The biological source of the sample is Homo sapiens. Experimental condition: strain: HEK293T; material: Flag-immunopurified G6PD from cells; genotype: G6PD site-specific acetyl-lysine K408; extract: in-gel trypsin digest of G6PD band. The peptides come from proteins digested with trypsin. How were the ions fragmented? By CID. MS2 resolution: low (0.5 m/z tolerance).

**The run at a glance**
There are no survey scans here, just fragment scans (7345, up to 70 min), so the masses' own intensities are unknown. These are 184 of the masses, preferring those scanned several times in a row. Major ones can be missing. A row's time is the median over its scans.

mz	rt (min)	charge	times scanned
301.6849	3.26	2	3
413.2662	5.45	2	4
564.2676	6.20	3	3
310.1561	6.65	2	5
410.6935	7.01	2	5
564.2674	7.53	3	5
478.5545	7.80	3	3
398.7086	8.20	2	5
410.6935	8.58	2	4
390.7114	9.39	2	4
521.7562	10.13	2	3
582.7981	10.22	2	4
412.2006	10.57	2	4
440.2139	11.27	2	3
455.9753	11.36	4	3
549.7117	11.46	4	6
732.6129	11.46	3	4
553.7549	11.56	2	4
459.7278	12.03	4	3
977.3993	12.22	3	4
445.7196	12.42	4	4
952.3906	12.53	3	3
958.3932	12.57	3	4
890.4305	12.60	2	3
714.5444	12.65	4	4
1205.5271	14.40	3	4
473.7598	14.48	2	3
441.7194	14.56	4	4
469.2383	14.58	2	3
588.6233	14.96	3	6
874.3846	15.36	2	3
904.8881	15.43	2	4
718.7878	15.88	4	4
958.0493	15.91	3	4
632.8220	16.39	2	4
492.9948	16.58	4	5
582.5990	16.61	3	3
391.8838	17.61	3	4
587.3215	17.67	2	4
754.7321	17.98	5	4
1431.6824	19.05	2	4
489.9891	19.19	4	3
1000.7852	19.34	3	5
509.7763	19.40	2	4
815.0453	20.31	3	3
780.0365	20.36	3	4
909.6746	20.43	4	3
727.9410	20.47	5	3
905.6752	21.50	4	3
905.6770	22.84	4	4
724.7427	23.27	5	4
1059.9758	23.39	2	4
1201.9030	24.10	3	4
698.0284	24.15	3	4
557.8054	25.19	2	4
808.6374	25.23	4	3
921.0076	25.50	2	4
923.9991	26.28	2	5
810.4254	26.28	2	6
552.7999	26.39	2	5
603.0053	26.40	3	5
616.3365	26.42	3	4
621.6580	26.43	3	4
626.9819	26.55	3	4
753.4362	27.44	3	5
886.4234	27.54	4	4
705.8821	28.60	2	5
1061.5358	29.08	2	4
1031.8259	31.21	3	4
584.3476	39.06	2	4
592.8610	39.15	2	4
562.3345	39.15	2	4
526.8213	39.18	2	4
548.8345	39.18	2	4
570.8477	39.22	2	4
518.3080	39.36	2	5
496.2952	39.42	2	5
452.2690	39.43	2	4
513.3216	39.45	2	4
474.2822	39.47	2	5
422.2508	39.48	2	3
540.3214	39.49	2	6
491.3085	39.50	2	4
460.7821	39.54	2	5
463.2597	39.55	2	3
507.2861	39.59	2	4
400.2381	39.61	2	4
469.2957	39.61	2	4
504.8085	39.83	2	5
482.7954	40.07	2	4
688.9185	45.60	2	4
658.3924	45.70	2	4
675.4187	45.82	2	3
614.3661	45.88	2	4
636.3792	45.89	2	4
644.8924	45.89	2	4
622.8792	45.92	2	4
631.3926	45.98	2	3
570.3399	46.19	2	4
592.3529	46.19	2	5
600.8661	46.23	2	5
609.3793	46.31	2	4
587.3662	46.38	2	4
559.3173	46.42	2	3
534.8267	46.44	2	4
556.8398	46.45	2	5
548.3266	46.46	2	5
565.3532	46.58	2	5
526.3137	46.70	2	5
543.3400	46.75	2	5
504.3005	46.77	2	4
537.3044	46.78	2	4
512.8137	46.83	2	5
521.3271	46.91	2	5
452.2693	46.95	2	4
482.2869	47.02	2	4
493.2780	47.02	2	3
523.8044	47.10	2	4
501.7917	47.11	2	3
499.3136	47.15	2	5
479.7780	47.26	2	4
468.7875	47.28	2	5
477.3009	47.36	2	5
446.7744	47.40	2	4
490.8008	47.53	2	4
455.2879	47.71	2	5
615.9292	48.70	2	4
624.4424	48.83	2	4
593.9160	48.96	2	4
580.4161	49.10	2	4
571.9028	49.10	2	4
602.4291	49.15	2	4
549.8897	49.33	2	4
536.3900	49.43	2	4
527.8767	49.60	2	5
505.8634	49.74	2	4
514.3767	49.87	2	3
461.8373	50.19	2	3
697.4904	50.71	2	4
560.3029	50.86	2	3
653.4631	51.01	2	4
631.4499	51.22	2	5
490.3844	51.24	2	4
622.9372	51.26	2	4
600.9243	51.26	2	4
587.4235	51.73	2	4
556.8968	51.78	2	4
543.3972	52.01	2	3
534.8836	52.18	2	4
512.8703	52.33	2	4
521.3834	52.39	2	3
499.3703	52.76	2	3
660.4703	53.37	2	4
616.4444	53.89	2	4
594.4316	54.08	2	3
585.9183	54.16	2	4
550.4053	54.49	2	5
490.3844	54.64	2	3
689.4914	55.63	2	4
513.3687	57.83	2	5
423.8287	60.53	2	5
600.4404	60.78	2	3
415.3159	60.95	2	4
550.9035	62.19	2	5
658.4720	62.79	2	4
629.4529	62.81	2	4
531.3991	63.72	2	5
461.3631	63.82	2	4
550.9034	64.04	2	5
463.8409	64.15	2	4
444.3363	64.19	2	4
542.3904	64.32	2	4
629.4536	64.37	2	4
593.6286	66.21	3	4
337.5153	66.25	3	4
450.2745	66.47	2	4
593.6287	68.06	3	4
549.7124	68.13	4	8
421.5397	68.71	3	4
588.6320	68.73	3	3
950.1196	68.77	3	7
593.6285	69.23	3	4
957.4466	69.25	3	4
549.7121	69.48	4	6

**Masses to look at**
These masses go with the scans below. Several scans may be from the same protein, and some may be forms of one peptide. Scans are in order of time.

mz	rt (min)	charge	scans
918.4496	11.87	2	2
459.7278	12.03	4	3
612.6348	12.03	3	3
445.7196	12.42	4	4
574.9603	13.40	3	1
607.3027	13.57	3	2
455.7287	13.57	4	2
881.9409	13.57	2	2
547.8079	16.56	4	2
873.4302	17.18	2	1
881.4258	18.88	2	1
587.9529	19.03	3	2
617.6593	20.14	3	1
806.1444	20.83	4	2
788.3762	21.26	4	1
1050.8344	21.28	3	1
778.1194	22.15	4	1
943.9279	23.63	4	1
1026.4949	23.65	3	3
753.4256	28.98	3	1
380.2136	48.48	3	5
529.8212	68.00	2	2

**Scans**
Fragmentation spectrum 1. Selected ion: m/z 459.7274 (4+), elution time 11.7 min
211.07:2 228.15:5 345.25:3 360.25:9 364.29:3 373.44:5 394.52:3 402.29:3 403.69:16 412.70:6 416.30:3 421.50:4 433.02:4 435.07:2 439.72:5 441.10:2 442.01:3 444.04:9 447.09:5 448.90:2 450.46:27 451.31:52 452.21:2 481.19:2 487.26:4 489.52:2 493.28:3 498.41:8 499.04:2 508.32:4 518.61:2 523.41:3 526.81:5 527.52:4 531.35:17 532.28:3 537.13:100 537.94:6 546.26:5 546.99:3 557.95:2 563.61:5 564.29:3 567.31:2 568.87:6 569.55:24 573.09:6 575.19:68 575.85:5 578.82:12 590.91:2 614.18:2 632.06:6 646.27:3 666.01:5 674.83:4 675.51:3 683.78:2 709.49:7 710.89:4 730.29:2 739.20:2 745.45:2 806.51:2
Proposed peptide: none found

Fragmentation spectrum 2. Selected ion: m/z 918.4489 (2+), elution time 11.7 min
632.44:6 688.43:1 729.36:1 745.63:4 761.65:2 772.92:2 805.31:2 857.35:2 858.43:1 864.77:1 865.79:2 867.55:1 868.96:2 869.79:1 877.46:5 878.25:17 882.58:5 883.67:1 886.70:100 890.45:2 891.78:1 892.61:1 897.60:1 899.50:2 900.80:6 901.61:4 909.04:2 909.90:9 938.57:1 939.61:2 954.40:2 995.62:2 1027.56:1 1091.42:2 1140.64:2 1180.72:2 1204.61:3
Proposed peptide: not identified

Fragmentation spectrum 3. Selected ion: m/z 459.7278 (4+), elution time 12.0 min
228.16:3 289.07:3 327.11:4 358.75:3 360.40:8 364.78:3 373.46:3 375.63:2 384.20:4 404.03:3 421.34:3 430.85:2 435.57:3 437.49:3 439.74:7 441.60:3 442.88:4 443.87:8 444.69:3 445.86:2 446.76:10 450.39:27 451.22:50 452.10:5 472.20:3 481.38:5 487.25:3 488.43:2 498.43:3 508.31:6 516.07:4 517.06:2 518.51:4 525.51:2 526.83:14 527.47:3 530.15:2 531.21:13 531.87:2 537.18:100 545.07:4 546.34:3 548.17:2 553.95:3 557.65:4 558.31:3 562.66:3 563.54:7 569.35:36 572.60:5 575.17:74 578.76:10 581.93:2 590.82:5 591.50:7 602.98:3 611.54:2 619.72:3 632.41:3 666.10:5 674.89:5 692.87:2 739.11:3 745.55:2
Proposed peptide: LNSH(+57.02)M(+15.99)NALHLGSQANR - 30%; or LNSHM(+15.99)NALH(+57.02)LGSQANR - 30%; or (+57.02)-LNSHM(+15.99)NALHLGSQANR - 5%
Too few site-determining ions to place the modification firmly.
From: Glucose-6-phosphate 1-dehydrogenase (G6PD, P11413), if the peptide is right
Marked peaks (top candidate):
- y14+++ or b9-H2O++, 537.18
- y5, 575.17
- b12+++, 450.39
- y3, 360.40
- b2, 228.16
- y6, 632.41

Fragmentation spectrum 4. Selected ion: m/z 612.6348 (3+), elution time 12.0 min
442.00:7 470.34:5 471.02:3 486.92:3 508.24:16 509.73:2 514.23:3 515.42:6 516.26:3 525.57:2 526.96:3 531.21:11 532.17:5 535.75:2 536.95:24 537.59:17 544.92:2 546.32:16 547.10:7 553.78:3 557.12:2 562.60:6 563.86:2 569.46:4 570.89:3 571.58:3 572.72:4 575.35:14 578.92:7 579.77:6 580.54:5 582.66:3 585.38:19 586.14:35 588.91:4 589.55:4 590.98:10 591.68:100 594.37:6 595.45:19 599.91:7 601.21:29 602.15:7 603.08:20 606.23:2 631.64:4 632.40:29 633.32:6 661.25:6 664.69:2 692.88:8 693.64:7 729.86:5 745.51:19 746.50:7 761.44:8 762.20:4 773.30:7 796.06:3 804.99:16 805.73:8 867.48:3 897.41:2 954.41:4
Proposed peptide: none found

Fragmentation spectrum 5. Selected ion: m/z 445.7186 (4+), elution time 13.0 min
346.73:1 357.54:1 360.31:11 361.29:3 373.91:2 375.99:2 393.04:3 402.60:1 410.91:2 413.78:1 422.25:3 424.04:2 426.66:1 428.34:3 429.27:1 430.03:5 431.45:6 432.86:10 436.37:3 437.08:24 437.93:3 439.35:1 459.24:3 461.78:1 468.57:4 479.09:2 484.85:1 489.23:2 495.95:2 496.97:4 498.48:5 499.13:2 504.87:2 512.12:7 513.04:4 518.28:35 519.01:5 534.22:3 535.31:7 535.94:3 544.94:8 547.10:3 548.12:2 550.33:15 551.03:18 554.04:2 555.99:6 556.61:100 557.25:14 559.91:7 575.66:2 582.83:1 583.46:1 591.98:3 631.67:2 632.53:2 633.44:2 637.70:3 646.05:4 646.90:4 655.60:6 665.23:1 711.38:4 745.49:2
Proposed peptide: LN(+0.98)SHM(+15.99)NALHLGSQANR - 45%; or LNSHM(+15.99)N(+0.98)ALHLGSQANR - 35%
Too few site-determining ions to place the modification firmly.
From: Glucose-6-phosphate 1-dehydrogenase (G6PD, P11413), if the peptide is right
Marked peaks (top candidate):
- y15+++, 556.61
- b9++, 518.28
- y5-H2O, 557.25
- y3, 360.31
- y8-H2O++, 432.86
- y3 13C, 361.29
- y7, 745.49

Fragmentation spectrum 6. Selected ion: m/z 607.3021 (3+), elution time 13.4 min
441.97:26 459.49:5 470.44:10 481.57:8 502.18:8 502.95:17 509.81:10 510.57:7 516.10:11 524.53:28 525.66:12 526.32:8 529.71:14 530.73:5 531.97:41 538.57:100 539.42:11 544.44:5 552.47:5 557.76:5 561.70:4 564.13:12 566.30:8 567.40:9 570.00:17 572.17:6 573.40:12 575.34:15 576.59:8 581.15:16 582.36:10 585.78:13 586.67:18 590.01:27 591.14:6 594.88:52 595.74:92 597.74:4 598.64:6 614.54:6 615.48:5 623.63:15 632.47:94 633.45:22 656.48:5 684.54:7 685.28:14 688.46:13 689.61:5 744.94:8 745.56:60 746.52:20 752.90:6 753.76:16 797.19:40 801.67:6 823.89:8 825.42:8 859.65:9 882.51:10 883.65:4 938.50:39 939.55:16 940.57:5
Proposed peptide: LNSH(+57.02)MNALHLGSQANR - 45%; or LNSHM(+57.02)NALHLGSQANR - 25%
Too few site-determining ions to place the modification firmly.
From: Glucose-6-phosphate 1-dehydrogenase (G6PD, P11413), if the peptide is right
Marked peaks (top candidate):
- b9++, 538.57
- y6, 632.47
- y7, 745.56
- b10++, 594.88
- y14+++, 531.97
- y14++, 797.19
- b8, 938.50
- y8++, 441.97
- y6 13C, 633.45
- y7 13C, 746.52
- y13+++, 502.95
- y13++, 753.76
- b8 13C, 939.55
- y5, 575.34
- b11++, 623.63
- y8, 882.51
- b7, 825.42
- y12++, 656.48
- y8 13C, 883.65

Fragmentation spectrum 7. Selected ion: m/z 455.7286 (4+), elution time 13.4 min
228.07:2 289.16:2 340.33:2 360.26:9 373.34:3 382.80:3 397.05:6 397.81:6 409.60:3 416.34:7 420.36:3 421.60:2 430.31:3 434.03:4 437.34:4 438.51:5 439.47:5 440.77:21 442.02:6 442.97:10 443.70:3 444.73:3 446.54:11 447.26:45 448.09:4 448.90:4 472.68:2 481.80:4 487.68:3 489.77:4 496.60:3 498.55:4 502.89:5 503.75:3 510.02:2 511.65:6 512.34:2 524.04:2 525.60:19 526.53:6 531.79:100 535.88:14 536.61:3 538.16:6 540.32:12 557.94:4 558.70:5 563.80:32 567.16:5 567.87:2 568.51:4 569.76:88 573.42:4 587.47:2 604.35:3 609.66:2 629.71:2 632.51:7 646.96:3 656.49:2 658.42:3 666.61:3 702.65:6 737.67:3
Proposed peptide: LNSH(+57.02)MNALHLGSQANR - 35%; or LNSHM(+57.02)NALHLGSQANR - 15%; or LNSHMNALH(+57.02)LGSQANR - 10%; or (+57.02)-LNSHMNALHLGSQANR - 10%
Too few site-determining ions to place the modification firmly.
From: Glucose-6-phosphate 1-dehydrogenase (G6PD, P11413), if the peptide is right
Marked peaks (top candidate):
- y14+++, 531.79
- y15+++, 569.76
- y10-NH3++ or y14-H2O+++, 525.60
- y3, 360.26
- b2, 228.07
- y2, 289.16

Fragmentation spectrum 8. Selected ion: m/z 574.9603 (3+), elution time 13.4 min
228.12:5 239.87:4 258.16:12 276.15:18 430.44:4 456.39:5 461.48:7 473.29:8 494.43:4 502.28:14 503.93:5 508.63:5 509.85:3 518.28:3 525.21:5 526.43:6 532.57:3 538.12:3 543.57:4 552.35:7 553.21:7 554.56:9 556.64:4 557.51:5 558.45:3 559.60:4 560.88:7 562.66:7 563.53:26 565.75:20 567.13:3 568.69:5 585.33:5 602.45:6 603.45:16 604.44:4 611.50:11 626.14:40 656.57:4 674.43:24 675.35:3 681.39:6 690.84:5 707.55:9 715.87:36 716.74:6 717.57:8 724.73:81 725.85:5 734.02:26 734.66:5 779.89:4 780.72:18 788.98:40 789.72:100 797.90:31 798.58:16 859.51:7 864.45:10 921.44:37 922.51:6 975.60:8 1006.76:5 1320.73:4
Proposed peptide: KQSEPFFK(+57.02)ATPEEK - 90%
From: Glucose-6-phosphate 1-dehydrogenase (G6PD, P11413)
Marked peaks:
- b12++, 724.73
- b13++, 788.98
- y10++, 626.14
- y13++, 797.90
- y12++, 734.02
- y6, 674.43
- b13-NH3++, 780.72
- y2, 276.15
- y5, 603.45
- y4, 502.28
- y2-H2O, 258.16
- b10++, 611.50
- b7, 864.45
- b4, 473.29
- b9++, 560.88
- y7, 859.51
- y8++, 503.93
- y5-H2O, 585.33
- y5 13C, 604.44
- y7++, 430.44
- y6 13C, 675.35

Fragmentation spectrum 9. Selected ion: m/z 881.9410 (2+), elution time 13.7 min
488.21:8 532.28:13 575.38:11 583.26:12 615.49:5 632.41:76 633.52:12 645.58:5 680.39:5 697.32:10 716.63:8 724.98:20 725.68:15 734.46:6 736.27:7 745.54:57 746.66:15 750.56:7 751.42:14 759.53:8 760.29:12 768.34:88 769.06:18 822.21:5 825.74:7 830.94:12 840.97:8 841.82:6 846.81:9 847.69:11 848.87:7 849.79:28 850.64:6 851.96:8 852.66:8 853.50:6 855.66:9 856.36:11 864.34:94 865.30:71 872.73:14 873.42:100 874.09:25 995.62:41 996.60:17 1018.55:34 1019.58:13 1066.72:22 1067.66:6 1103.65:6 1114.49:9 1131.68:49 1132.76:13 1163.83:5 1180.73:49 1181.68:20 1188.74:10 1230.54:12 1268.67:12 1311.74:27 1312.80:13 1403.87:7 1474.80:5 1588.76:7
Proposed peptide: LNSHMNALHLGSQANR - 99%
From: Glucose-6-phosphate 1-dehydrogenase (G6PD, P11413)
Marked peaks:
- prec-H2O++, 873.42
- b7, 768.34
- y6, 632.41
- y7, 745.54
- b10, 1131.68
- y11, 1180.73
- y9, 995.62
- b9, 1018.55
- y12, 1311.74
- y10, 1066.72
- y13++, 724.98
- y11 13C, 1181.68
- y9 13C, 996.60
- y7 13C, 746.66
- b7-NH3, 751.42
- b10 13C, 1132.76
- b9 13C, 1019.58
- y12 13C, 1312.80
- b5, 583.26
- y6 13C, 633.52
- y5, 575.38
- b11, 1188.74
- b6, 697.32
- y4, 488.21
- y14-H2O++, 759.53
- b15, 1588.76
- b7-H2O, 750.56
- b13, 1403.87
- y15++, 825.74
- y10 13C, 1067.66
- a10, 1103.65
- y6-NH3, 615.49
- b14, 1474.80
- b6-NH3, 680.39

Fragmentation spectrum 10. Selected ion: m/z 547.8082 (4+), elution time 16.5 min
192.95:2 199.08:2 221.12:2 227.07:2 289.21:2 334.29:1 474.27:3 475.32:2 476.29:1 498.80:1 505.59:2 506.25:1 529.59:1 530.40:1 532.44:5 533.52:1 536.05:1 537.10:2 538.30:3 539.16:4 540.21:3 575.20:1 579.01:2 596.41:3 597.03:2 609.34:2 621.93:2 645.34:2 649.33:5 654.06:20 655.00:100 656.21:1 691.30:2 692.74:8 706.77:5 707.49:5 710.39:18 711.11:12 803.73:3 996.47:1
Proposed peptide: unassigned

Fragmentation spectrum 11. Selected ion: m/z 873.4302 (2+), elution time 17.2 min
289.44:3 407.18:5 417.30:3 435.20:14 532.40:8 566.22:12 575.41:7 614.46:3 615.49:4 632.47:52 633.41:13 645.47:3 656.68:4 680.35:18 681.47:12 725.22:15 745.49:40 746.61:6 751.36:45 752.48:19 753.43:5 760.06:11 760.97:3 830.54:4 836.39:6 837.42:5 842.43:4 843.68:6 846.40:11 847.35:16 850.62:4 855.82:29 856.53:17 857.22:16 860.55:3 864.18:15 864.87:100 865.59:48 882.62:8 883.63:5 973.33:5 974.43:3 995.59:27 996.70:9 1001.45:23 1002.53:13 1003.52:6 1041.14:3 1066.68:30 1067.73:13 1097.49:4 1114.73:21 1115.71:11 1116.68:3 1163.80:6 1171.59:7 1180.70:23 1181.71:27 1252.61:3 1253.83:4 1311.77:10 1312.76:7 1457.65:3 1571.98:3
Against scan 9, the neutral mass is about 17.02 Da lighter. The peaks in common include scan 9's y5, y6, y7, y9, y10, y11, y12 and y13++. Shifted by that mass: that scan's b5 to 566.22, b6 to 680.35, b7 to 751.36, b9 to 1001.45, b10 to 1114.73.
Proposed peptide: LN(-17.03)SHMNALHLGSQANR - 60%
From: Glucose-6-phosphate 1-dehydrogenase (G6PD, P11413), if the peptide is right
Marked peaks:
- prec-H2O++, 864.87
- y6, 632.47
- b7, 751.36
- y7, 745.49
- y10, 1066.68
- y9, 995.59
- y11, 1180.70
- b9, 1001.45
- b10, 1114.73
- b7 13C, 752.48
- b6, 680.35
- b8-NH3, 847.35
- y13++, 725.22
- b4, 435.20
- y6 13C, 633.41
- b9 13C, 1002.53
- y10 13C, 1067.73
- b5, 566.22
- b8-H2O, 846.40
- b10 13C, 1115.71
- y12, 1311.77
- y9 13C, 996.70
- y8, 882.62
- y12 13C, 1312.76
- b11, 1171.59
- y5, 575.41
- a8, 836.39
- y7 13C, 746.61
- y11-NH3, 1163.80
- y8 13C, 883.63
- a4, 407.18
- y12++, 656.68
- b10-NH3, 1097.49
- y6-NH3, 615.49
- y6-H2O, 614.46
- b15, 1571.98
- y2, 289.44
- b14, 1457.65
- b4-H2O, 417.30

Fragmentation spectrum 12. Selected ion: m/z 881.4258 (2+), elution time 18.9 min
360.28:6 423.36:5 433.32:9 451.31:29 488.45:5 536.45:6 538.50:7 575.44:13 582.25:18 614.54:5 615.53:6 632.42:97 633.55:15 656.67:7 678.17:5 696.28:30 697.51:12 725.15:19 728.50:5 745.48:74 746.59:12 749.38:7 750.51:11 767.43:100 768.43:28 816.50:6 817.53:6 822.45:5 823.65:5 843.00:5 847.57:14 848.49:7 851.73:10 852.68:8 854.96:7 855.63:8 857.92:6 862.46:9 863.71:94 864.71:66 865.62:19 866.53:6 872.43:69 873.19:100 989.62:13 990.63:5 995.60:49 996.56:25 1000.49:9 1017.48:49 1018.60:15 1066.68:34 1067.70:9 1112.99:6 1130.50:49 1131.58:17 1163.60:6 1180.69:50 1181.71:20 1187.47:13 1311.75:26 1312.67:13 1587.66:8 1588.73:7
Against scan 9, the neutral mass is about 1.03 Da lighter. Recurring here: scan 9's y4, y5, y6, y7, y9, y10, y11 and y12.
Proposed peptide: LN(-17.03)SH(+15.99)MNALHLGSQANR - 75%
From: Glucose-6-phosphate 1-dehydrogenase (G6PD, P11413), if the peptide is right
Marked peaks:
- b7, 767.43
- y6, 632.42
- y7, 745.48
- prec-H2O++, 872.43
- y11, 1180.69
- b9, 1017.48
- b10, 1130.50
- y9, 995.60
- y10, 1066.68
- b6, 696.28
- b4, 451.31
- b7 13C, 768.43
- y12, 1311.75
- y9 13C, 996.56
- y11 13C, 1181.71
- b5, 582.25
- b10 13C, 1131.58
- y6 13C, 633.55
- b9 13C, 1018.60
- y5, 575.44
- y12 13C, 1312.67
- y7 13C, 746.59
- b7-NH3, 750.51
- y10 13C, 1067.70
- b9-NH3, 1000.49
- b4-H2O, 433.32
- b8-H2O, 862.46
- b15, 1587.66
- b15 13C, 1588.73
- y12++, 656.67
- b7-H2O, 749.38
- y3, 360.28
- y11-NH3, 1163.60
- a4, 423.36
- y4, 488.45

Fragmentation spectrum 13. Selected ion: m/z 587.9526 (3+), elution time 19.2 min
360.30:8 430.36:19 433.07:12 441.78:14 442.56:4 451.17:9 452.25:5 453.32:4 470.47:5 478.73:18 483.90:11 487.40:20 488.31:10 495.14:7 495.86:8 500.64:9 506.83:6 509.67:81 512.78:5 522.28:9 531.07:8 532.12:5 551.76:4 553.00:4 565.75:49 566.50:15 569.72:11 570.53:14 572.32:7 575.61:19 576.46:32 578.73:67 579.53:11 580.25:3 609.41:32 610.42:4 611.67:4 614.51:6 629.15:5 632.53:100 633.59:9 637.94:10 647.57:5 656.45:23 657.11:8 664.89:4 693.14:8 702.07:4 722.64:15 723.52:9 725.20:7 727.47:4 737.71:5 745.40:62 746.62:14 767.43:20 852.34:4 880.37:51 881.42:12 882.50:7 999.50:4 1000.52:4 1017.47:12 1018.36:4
Proposed peptide: LNSHM(+15.99)N(-17.03)ALHLGSQANR - 60%; or LN(-17.03)SHM(+15.99)NALHLGSQANR - 10%
Too few site-determining ions to place the modification firmly.
From: Glucose-6-phosphate 1-dehydrogenase (G6PD, P11413), if the peptide is right
Marked peaks (top candidate):
- y6, 632.53
- b9++, 509.67
- y7, 745.40
- b8, 880.37
- b10++, 565.75
- b7, 767.43
- y8++, 441.78
- b8 13C, 881.42
- b9, 1017.47
- b12++, 637.94
- y6 13C, 633.59
- y3, 360.30
- y7-H2O, 727.47
- b9 13C, 1018.36
- b9-H2O, 999.50
- b13++, 702.07

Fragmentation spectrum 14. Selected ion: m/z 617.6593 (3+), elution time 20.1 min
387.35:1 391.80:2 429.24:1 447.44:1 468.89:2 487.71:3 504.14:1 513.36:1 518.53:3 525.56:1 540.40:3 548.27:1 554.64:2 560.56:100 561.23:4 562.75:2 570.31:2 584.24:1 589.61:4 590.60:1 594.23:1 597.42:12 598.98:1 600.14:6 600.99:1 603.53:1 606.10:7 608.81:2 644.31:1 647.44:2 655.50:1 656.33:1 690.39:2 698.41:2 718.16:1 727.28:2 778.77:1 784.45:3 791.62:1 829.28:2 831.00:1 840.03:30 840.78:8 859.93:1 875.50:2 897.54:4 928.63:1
Proposed peptide: ATPE(+57.02)EKLKLEDFFAR - 40%; or ATPEEK(+57.02)LKLEDFFAR - 15%; or ATPEE(+57.02)KLKLEDFFAR - 10%
Too few site-determining ions to place the modification firmly.
From: Glucose-6-phosphate 1-dehydrogenase (G6PD, P11413), if the peptide is right
Marked peaks (top candidate):
- y13+++, 560.56
- y13++, 840.03
- y7, 897.54
- y6, 784.45
- y4, 540.40
- y11++, 698.41

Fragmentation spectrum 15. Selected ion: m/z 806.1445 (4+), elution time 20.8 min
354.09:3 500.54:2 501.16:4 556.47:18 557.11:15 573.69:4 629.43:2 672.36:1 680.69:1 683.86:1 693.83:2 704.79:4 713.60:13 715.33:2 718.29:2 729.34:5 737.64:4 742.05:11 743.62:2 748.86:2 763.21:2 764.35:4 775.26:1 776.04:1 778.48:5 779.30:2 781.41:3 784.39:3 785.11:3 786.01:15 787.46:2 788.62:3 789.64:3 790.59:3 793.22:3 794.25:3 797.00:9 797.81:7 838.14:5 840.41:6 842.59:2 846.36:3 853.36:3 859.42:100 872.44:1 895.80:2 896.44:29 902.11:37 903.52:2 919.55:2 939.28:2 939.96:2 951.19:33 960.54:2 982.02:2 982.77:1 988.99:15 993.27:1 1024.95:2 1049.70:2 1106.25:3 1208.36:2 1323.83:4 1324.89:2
Proposed peptide: EELFQGDAFHQSDTHIFIIM(+15.99)GASGDLAKK - 98%
From: Glucose-6-phosphate 1-dehydrogenase (G6PD, P11413)
Marked peaks:
- y16++ or y24+++, 859.42
- y25+++, 902.11
- y26+++, 951.19
- y5-H2O, 556.47
- y27+++, 988.99
- b4-H2O, 501.16
- y9, 846.36
- b3-H2O, 354.09
- y18++, 960.54
- b5-H2O, 629.43

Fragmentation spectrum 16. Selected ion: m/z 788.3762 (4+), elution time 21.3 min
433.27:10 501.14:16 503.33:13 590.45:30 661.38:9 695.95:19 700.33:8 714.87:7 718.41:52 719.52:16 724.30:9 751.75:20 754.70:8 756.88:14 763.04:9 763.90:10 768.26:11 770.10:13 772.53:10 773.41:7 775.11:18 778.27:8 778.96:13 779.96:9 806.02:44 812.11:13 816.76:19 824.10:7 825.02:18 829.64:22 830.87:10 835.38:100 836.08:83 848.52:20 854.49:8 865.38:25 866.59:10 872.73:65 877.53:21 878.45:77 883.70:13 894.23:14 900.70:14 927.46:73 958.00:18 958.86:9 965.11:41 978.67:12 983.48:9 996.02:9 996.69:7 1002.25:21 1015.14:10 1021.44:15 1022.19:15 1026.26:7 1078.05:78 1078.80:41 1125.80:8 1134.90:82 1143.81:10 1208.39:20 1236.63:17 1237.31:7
Proposed peptide: no confident match

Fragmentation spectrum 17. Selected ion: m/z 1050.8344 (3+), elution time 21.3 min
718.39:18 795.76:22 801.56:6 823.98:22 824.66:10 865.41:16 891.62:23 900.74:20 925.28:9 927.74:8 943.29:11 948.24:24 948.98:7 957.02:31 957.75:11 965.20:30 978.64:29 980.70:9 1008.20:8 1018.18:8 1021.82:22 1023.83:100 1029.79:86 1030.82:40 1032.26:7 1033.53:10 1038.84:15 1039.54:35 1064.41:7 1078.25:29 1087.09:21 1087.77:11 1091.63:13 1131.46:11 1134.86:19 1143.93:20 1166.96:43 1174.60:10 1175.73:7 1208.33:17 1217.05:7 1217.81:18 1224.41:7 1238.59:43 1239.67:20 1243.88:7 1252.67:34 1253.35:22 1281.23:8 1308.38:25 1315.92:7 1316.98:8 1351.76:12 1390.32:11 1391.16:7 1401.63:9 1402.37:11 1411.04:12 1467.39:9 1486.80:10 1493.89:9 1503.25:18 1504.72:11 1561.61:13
Proposed peptide: EELFQGDAFHQSDTH(+57.02)IFIIM(+15.99)GASGDLAK - 60%; or EELFQGDAFHQSD(+57.02)THIFIIM(+15.99)GASGDLAK - 10%; or EELFQGDAFH(+57.02)QSDTHIFIIM(+15.99)GASGDLAK - 5%
Too few site-determining ions to place the modification firmly.
From: Glucose-6-phosphate 1-dehydrogenase (G6PD, P11413), if the peptide is right
Marked peaks (top candidate):
- y21++, 1166.96
- y12, 1238.59
- y23++, 1252.67
- b16++, 957.02
- b18-H2O++, 1078.25
- y10 or b26+++, 978.64
- b15-H2O++, 891.62
- y15++, 823.98
- b18++, 1087.09
- b19++, 1143.93
- b15++, 900.74
- y12 13C, 1239.67
- y8, 718.39
- y9, 865.41
- y11, 1091.63
- b25++, 1411.04
- y13, 1351.76
- b13, 1504.72
- y20++, 1131.46
- y25++, 1390.32
- b10, 1174.60
- b26++, 1467.39
- b27-H2O++, 1493.89
- y17++, 925.28
- b22++, 1281.23
- y27+++, 1008.20
- y24++, 1316.98
- b20++, 1217.05
- b10 13C, 1175.73
- y22++, 1224.41

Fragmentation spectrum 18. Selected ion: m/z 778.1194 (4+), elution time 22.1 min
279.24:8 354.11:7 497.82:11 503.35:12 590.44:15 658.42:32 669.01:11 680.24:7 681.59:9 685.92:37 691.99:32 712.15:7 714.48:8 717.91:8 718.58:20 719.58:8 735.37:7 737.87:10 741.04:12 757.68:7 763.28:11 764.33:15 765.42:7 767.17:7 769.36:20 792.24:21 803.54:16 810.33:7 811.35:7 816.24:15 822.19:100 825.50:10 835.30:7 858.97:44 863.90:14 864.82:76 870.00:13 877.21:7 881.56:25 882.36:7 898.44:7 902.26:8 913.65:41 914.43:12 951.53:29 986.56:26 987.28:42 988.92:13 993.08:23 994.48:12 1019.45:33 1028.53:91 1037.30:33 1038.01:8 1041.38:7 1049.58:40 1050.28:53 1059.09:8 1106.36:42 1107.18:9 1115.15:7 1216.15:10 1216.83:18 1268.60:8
Against scan 15, this peptide measures about 112.10 Da lighter. Moved by the same mass, divided by the ion's charge: that scan's y25+++ to 864.82 (y24+++ here), y26+++ to 913.65 (y25+++ here), y27+++ to 951.53 (y26+++ here).
Proposed peptide: EELFQGDAFHQSDTHIFIIM(+31.99)GASGDLAK - 90%
From: Glucose-6-phosphate 1-dehydrogenase (G6PD, P11413)
Marked peaks:
- y23+++, 822.19
- y24+++, 864.82
- b19-H2O++, 1106.36
- y25+++, 913.65
- b18-H2O++, 1049.58
- y19++, 1037.30
- y19+++, 691.99
- y26+++, 951.53
- y9, 881.56
- b17-H2O++, 993.08
- y8, 718.58
- y15++ or b14++, 803.54
- y6, 590.44
- b23+++, 870.00
- y5, 503.35
- y10 or y27+++, 994.48
- y20+++, 741.04
- y10++, 497.82
- b21-H2O++, 1216.15
- y8 13C, 719.58
- b19++, 1115.15

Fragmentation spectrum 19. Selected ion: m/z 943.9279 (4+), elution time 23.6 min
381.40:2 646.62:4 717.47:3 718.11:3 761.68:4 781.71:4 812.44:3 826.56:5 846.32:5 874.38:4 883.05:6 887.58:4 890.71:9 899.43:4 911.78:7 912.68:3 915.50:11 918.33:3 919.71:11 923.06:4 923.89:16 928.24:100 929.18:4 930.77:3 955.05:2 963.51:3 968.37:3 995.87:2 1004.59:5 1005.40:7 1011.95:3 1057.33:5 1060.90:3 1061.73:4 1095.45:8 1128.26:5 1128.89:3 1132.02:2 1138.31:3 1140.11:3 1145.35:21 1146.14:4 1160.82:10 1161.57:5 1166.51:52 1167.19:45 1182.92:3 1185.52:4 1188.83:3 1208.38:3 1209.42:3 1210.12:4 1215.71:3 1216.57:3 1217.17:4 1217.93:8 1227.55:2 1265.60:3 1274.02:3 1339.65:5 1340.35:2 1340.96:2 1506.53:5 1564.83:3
Proposed peptide: no reliable match

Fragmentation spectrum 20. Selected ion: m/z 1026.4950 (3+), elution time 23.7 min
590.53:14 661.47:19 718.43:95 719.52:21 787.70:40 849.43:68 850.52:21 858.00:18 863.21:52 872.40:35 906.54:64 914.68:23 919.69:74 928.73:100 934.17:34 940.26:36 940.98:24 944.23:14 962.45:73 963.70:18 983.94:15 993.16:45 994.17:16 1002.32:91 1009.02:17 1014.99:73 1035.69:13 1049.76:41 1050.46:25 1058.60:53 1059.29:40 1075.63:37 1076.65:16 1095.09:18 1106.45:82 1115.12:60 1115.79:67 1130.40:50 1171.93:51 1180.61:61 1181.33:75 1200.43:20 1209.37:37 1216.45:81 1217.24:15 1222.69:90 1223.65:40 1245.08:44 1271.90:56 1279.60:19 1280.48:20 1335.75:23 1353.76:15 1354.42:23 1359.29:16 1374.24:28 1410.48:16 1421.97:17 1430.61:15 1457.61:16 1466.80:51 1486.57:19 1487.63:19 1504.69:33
Relative to scan 18, the neutral mass is about 31.99 Da lighter. Recurring here: that scan's b19++, y6 and y8. Shifted by that mass: scan 18's y9 to 849.43.
Proposed peptide: EELFQGDAFHQSDTHIFIIMGASGDLAK - 99%
From: Glucose-6-phosphate 1-dehydrogenase (G6PD, P11413)
Marked peaks:
- b16++, 928.73
- y8, 718.43
- b17++, 1002.32
- y12, 1222.69
- y23++, 1216.45
- y10, 962.45
- y9, 849.43
- b20++, 1180.61
- b19++, 1115.12
- b18++, 1058.60
- y21++, 1130.40
- b22++, 1245.08
- y15++ or b20+++, 787.70
- y12 13C, 1223.65
- y11, 1075.63
- b21++, 1209.37
- b13, 1504.69
- b25++, 1374.24
- y13, 1335.75
- y9 13C, 850.52
- y8 13C, 719.52
- y24++, 1280.48
- b13-NH3, 1487.63
- b13-H2O, 1486.57
- y7, 661.47
- b26-H2O++, 1421.97
- y11 13C, 1076.65
- y26++, 1410.48
- b26++, 1430.61
- y25++, 1353.76
- y6, 590.53

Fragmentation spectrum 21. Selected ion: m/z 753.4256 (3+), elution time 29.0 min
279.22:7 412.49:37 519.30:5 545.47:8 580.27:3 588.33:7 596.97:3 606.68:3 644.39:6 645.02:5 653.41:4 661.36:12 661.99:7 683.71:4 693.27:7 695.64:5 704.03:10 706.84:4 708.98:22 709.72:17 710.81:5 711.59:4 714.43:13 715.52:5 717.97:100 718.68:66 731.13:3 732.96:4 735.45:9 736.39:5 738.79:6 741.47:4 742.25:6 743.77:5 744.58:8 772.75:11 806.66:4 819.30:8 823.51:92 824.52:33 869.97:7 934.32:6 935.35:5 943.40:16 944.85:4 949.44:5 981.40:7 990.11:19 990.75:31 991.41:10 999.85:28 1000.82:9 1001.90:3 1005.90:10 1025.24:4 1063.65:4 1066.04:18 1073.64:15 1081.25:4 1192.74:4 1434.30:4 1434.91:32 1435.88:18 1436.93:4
Proposed peptide: unknown

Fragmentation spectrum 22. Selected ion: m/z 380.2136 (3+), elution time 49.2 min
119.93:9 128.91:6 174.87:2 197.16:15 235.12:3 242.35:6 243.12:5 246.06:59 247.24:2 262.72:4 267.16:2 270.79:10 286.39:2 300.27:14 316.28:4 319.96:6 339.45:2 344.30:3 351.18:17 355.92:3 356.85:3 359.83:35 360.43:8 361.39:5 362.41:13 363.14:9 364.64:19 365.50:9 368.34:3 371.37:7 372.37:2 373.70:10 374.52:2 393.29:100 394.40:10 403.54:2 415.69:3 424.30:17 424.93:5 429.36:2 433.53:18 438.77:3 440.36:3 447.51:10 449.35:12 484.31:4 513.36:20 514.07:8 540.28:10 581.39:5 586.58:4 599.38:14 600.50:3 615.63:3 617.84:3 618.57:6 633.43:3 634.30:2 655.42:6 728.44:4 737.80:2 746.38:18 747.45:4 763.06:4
Proposed peptide: LKLEDFFAR - 99%
From: Glucose-6-phosphate 1-dehydrogenase (G6PD, P11413)
Marked peaks:
- y3, 393.29
- y2, 246.06
- y8++, 513.36
- b6-H2O++, 364.64
- b6, 746.38
- y3++, 197.16
- b5, 599.38
- b5++, 300.27
- y7++, 449.35
- y4, 540.28
- b7++, 447.51
- y4++, 270.79
- y3 13C, 394.40
- b6++, 373.70
- imm(F), 119.93
- y5, 655.42
- b6 13C, 747.45
- b4, 484.31
- b5 13C, 600.50

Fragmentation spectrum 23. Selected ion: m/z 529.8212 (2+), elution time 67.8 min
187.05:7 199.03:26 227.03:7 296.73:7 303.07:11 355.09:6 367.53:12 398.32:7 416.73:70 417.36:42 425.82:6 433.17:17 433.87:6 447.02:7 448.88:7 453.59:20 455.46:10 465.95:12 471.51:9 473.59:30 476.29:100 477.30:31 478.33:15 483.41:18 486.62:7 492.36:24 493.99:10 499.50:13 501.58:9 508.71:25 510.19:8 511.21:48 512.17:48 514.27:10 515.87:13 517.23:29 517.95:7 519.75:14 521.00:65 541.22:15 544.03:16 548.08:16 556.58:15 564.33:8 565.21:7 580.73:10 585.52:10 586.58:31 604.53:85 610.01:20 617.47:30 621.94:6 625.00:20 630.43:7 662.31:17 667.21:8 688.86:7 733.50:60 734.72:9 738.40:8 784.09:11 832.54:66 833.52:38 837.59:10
Proposed peptide: IIVEKPFGR - 70%
From: Glucose-6-phosphate 1-dehydrogenase (G6PD, P11413), if the peptide is right
Marked peaks:
- y4, 476.29
- y5, 604.53
- y7++, 416.73
- y7, 832.54
- prec-H2O++, 521.00
- y6, 733.50
- y7 13C, 833.52
- y4 13C, 477.30
- y8++, 473.59
- y6++, 367.53
- b4, 455.46

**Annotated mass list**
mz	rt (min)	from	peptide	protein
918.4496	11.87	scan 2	unlabelled	-
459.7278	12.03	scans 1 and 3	LNSH(+57.02)M(+15.99)NALHLGSQANR (only a guess)	G6PD, if the peptide is right
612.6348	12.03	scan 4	unlabelled	-
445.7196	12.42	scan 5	LN(+0.98)SHM(+15.99)NALHLGSQANR (only a guess)	G6PD, if the peptide is right
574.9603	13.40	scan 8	KQSEPFFK(+57.02)ATPEEK	G6PD
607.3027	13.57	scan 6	LNSH(+57.02)MNALHLGSQANR (only a guess)	G6PD, if the peptide is right
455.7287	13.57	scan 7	LNSH(+57.02)MNALHLGSQANR (only a guess)	G6PD, if the peptide is right
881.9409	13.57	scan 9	LNSHMNALHLGSQANR	G6PD
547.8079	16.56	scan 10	unlabelled	-
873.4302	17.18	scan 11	LN(-17.03)SHMNALHLGSQANR (uncertain)	G6PD, if the peptide is right
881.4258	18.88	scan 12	LN(-17.03)SH(+15.99)MNALHLGSQANR (uncertain)	G6PD, if the peptide is right
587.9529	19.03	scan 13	LNSHM(+15.99)N(-17.03)ALHLGSQANR (uncertain)	G6PD, if the peptide is right
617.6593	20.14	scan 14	ATPE(+57.02)EKLKLEDFFAR (only a guess)	G6PD, if the peptide is right
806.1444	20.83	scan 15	EELFQGDAFHQSDTHIFIIM(+15.99)GASGDLAKK	G6PD
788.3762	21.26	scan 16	unlabelled	-
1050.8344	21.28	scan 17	EELFQGDAFHQSDTH(+57.02)IFIIM(+15.99)GASGDLAK (uncertain)	G6PD, if the peptide is right
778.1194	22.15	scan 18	EELFQGDAFHQSDTHIFIIM(+31.99)GASGDLAK	G6PD
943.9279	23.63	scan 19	unlabelled	-
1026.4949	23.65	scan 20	EELFQGDAFHQSDTHIFIIMGASGDLAK	G6PD
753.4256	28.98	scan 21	unlabelled	-
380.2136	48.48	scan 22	LKLEDFFAR	G6PD
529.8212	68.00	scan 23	IIVEKPFGR (uncertain)	G6PD, if the peptide is right

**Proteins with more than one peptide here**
- Scans 8, 9, 15, 18, 20 and 22: 5 peptides of Glucose-6-phosphate 1-dehydrogenase (G6PD, P11413). These scans cover residues 18-46, 82-104 and 121-136 of its 515 residues. Scans 3, 5, 6, 7, 11, 12, 13, 14, 17 and 23 may belong here too.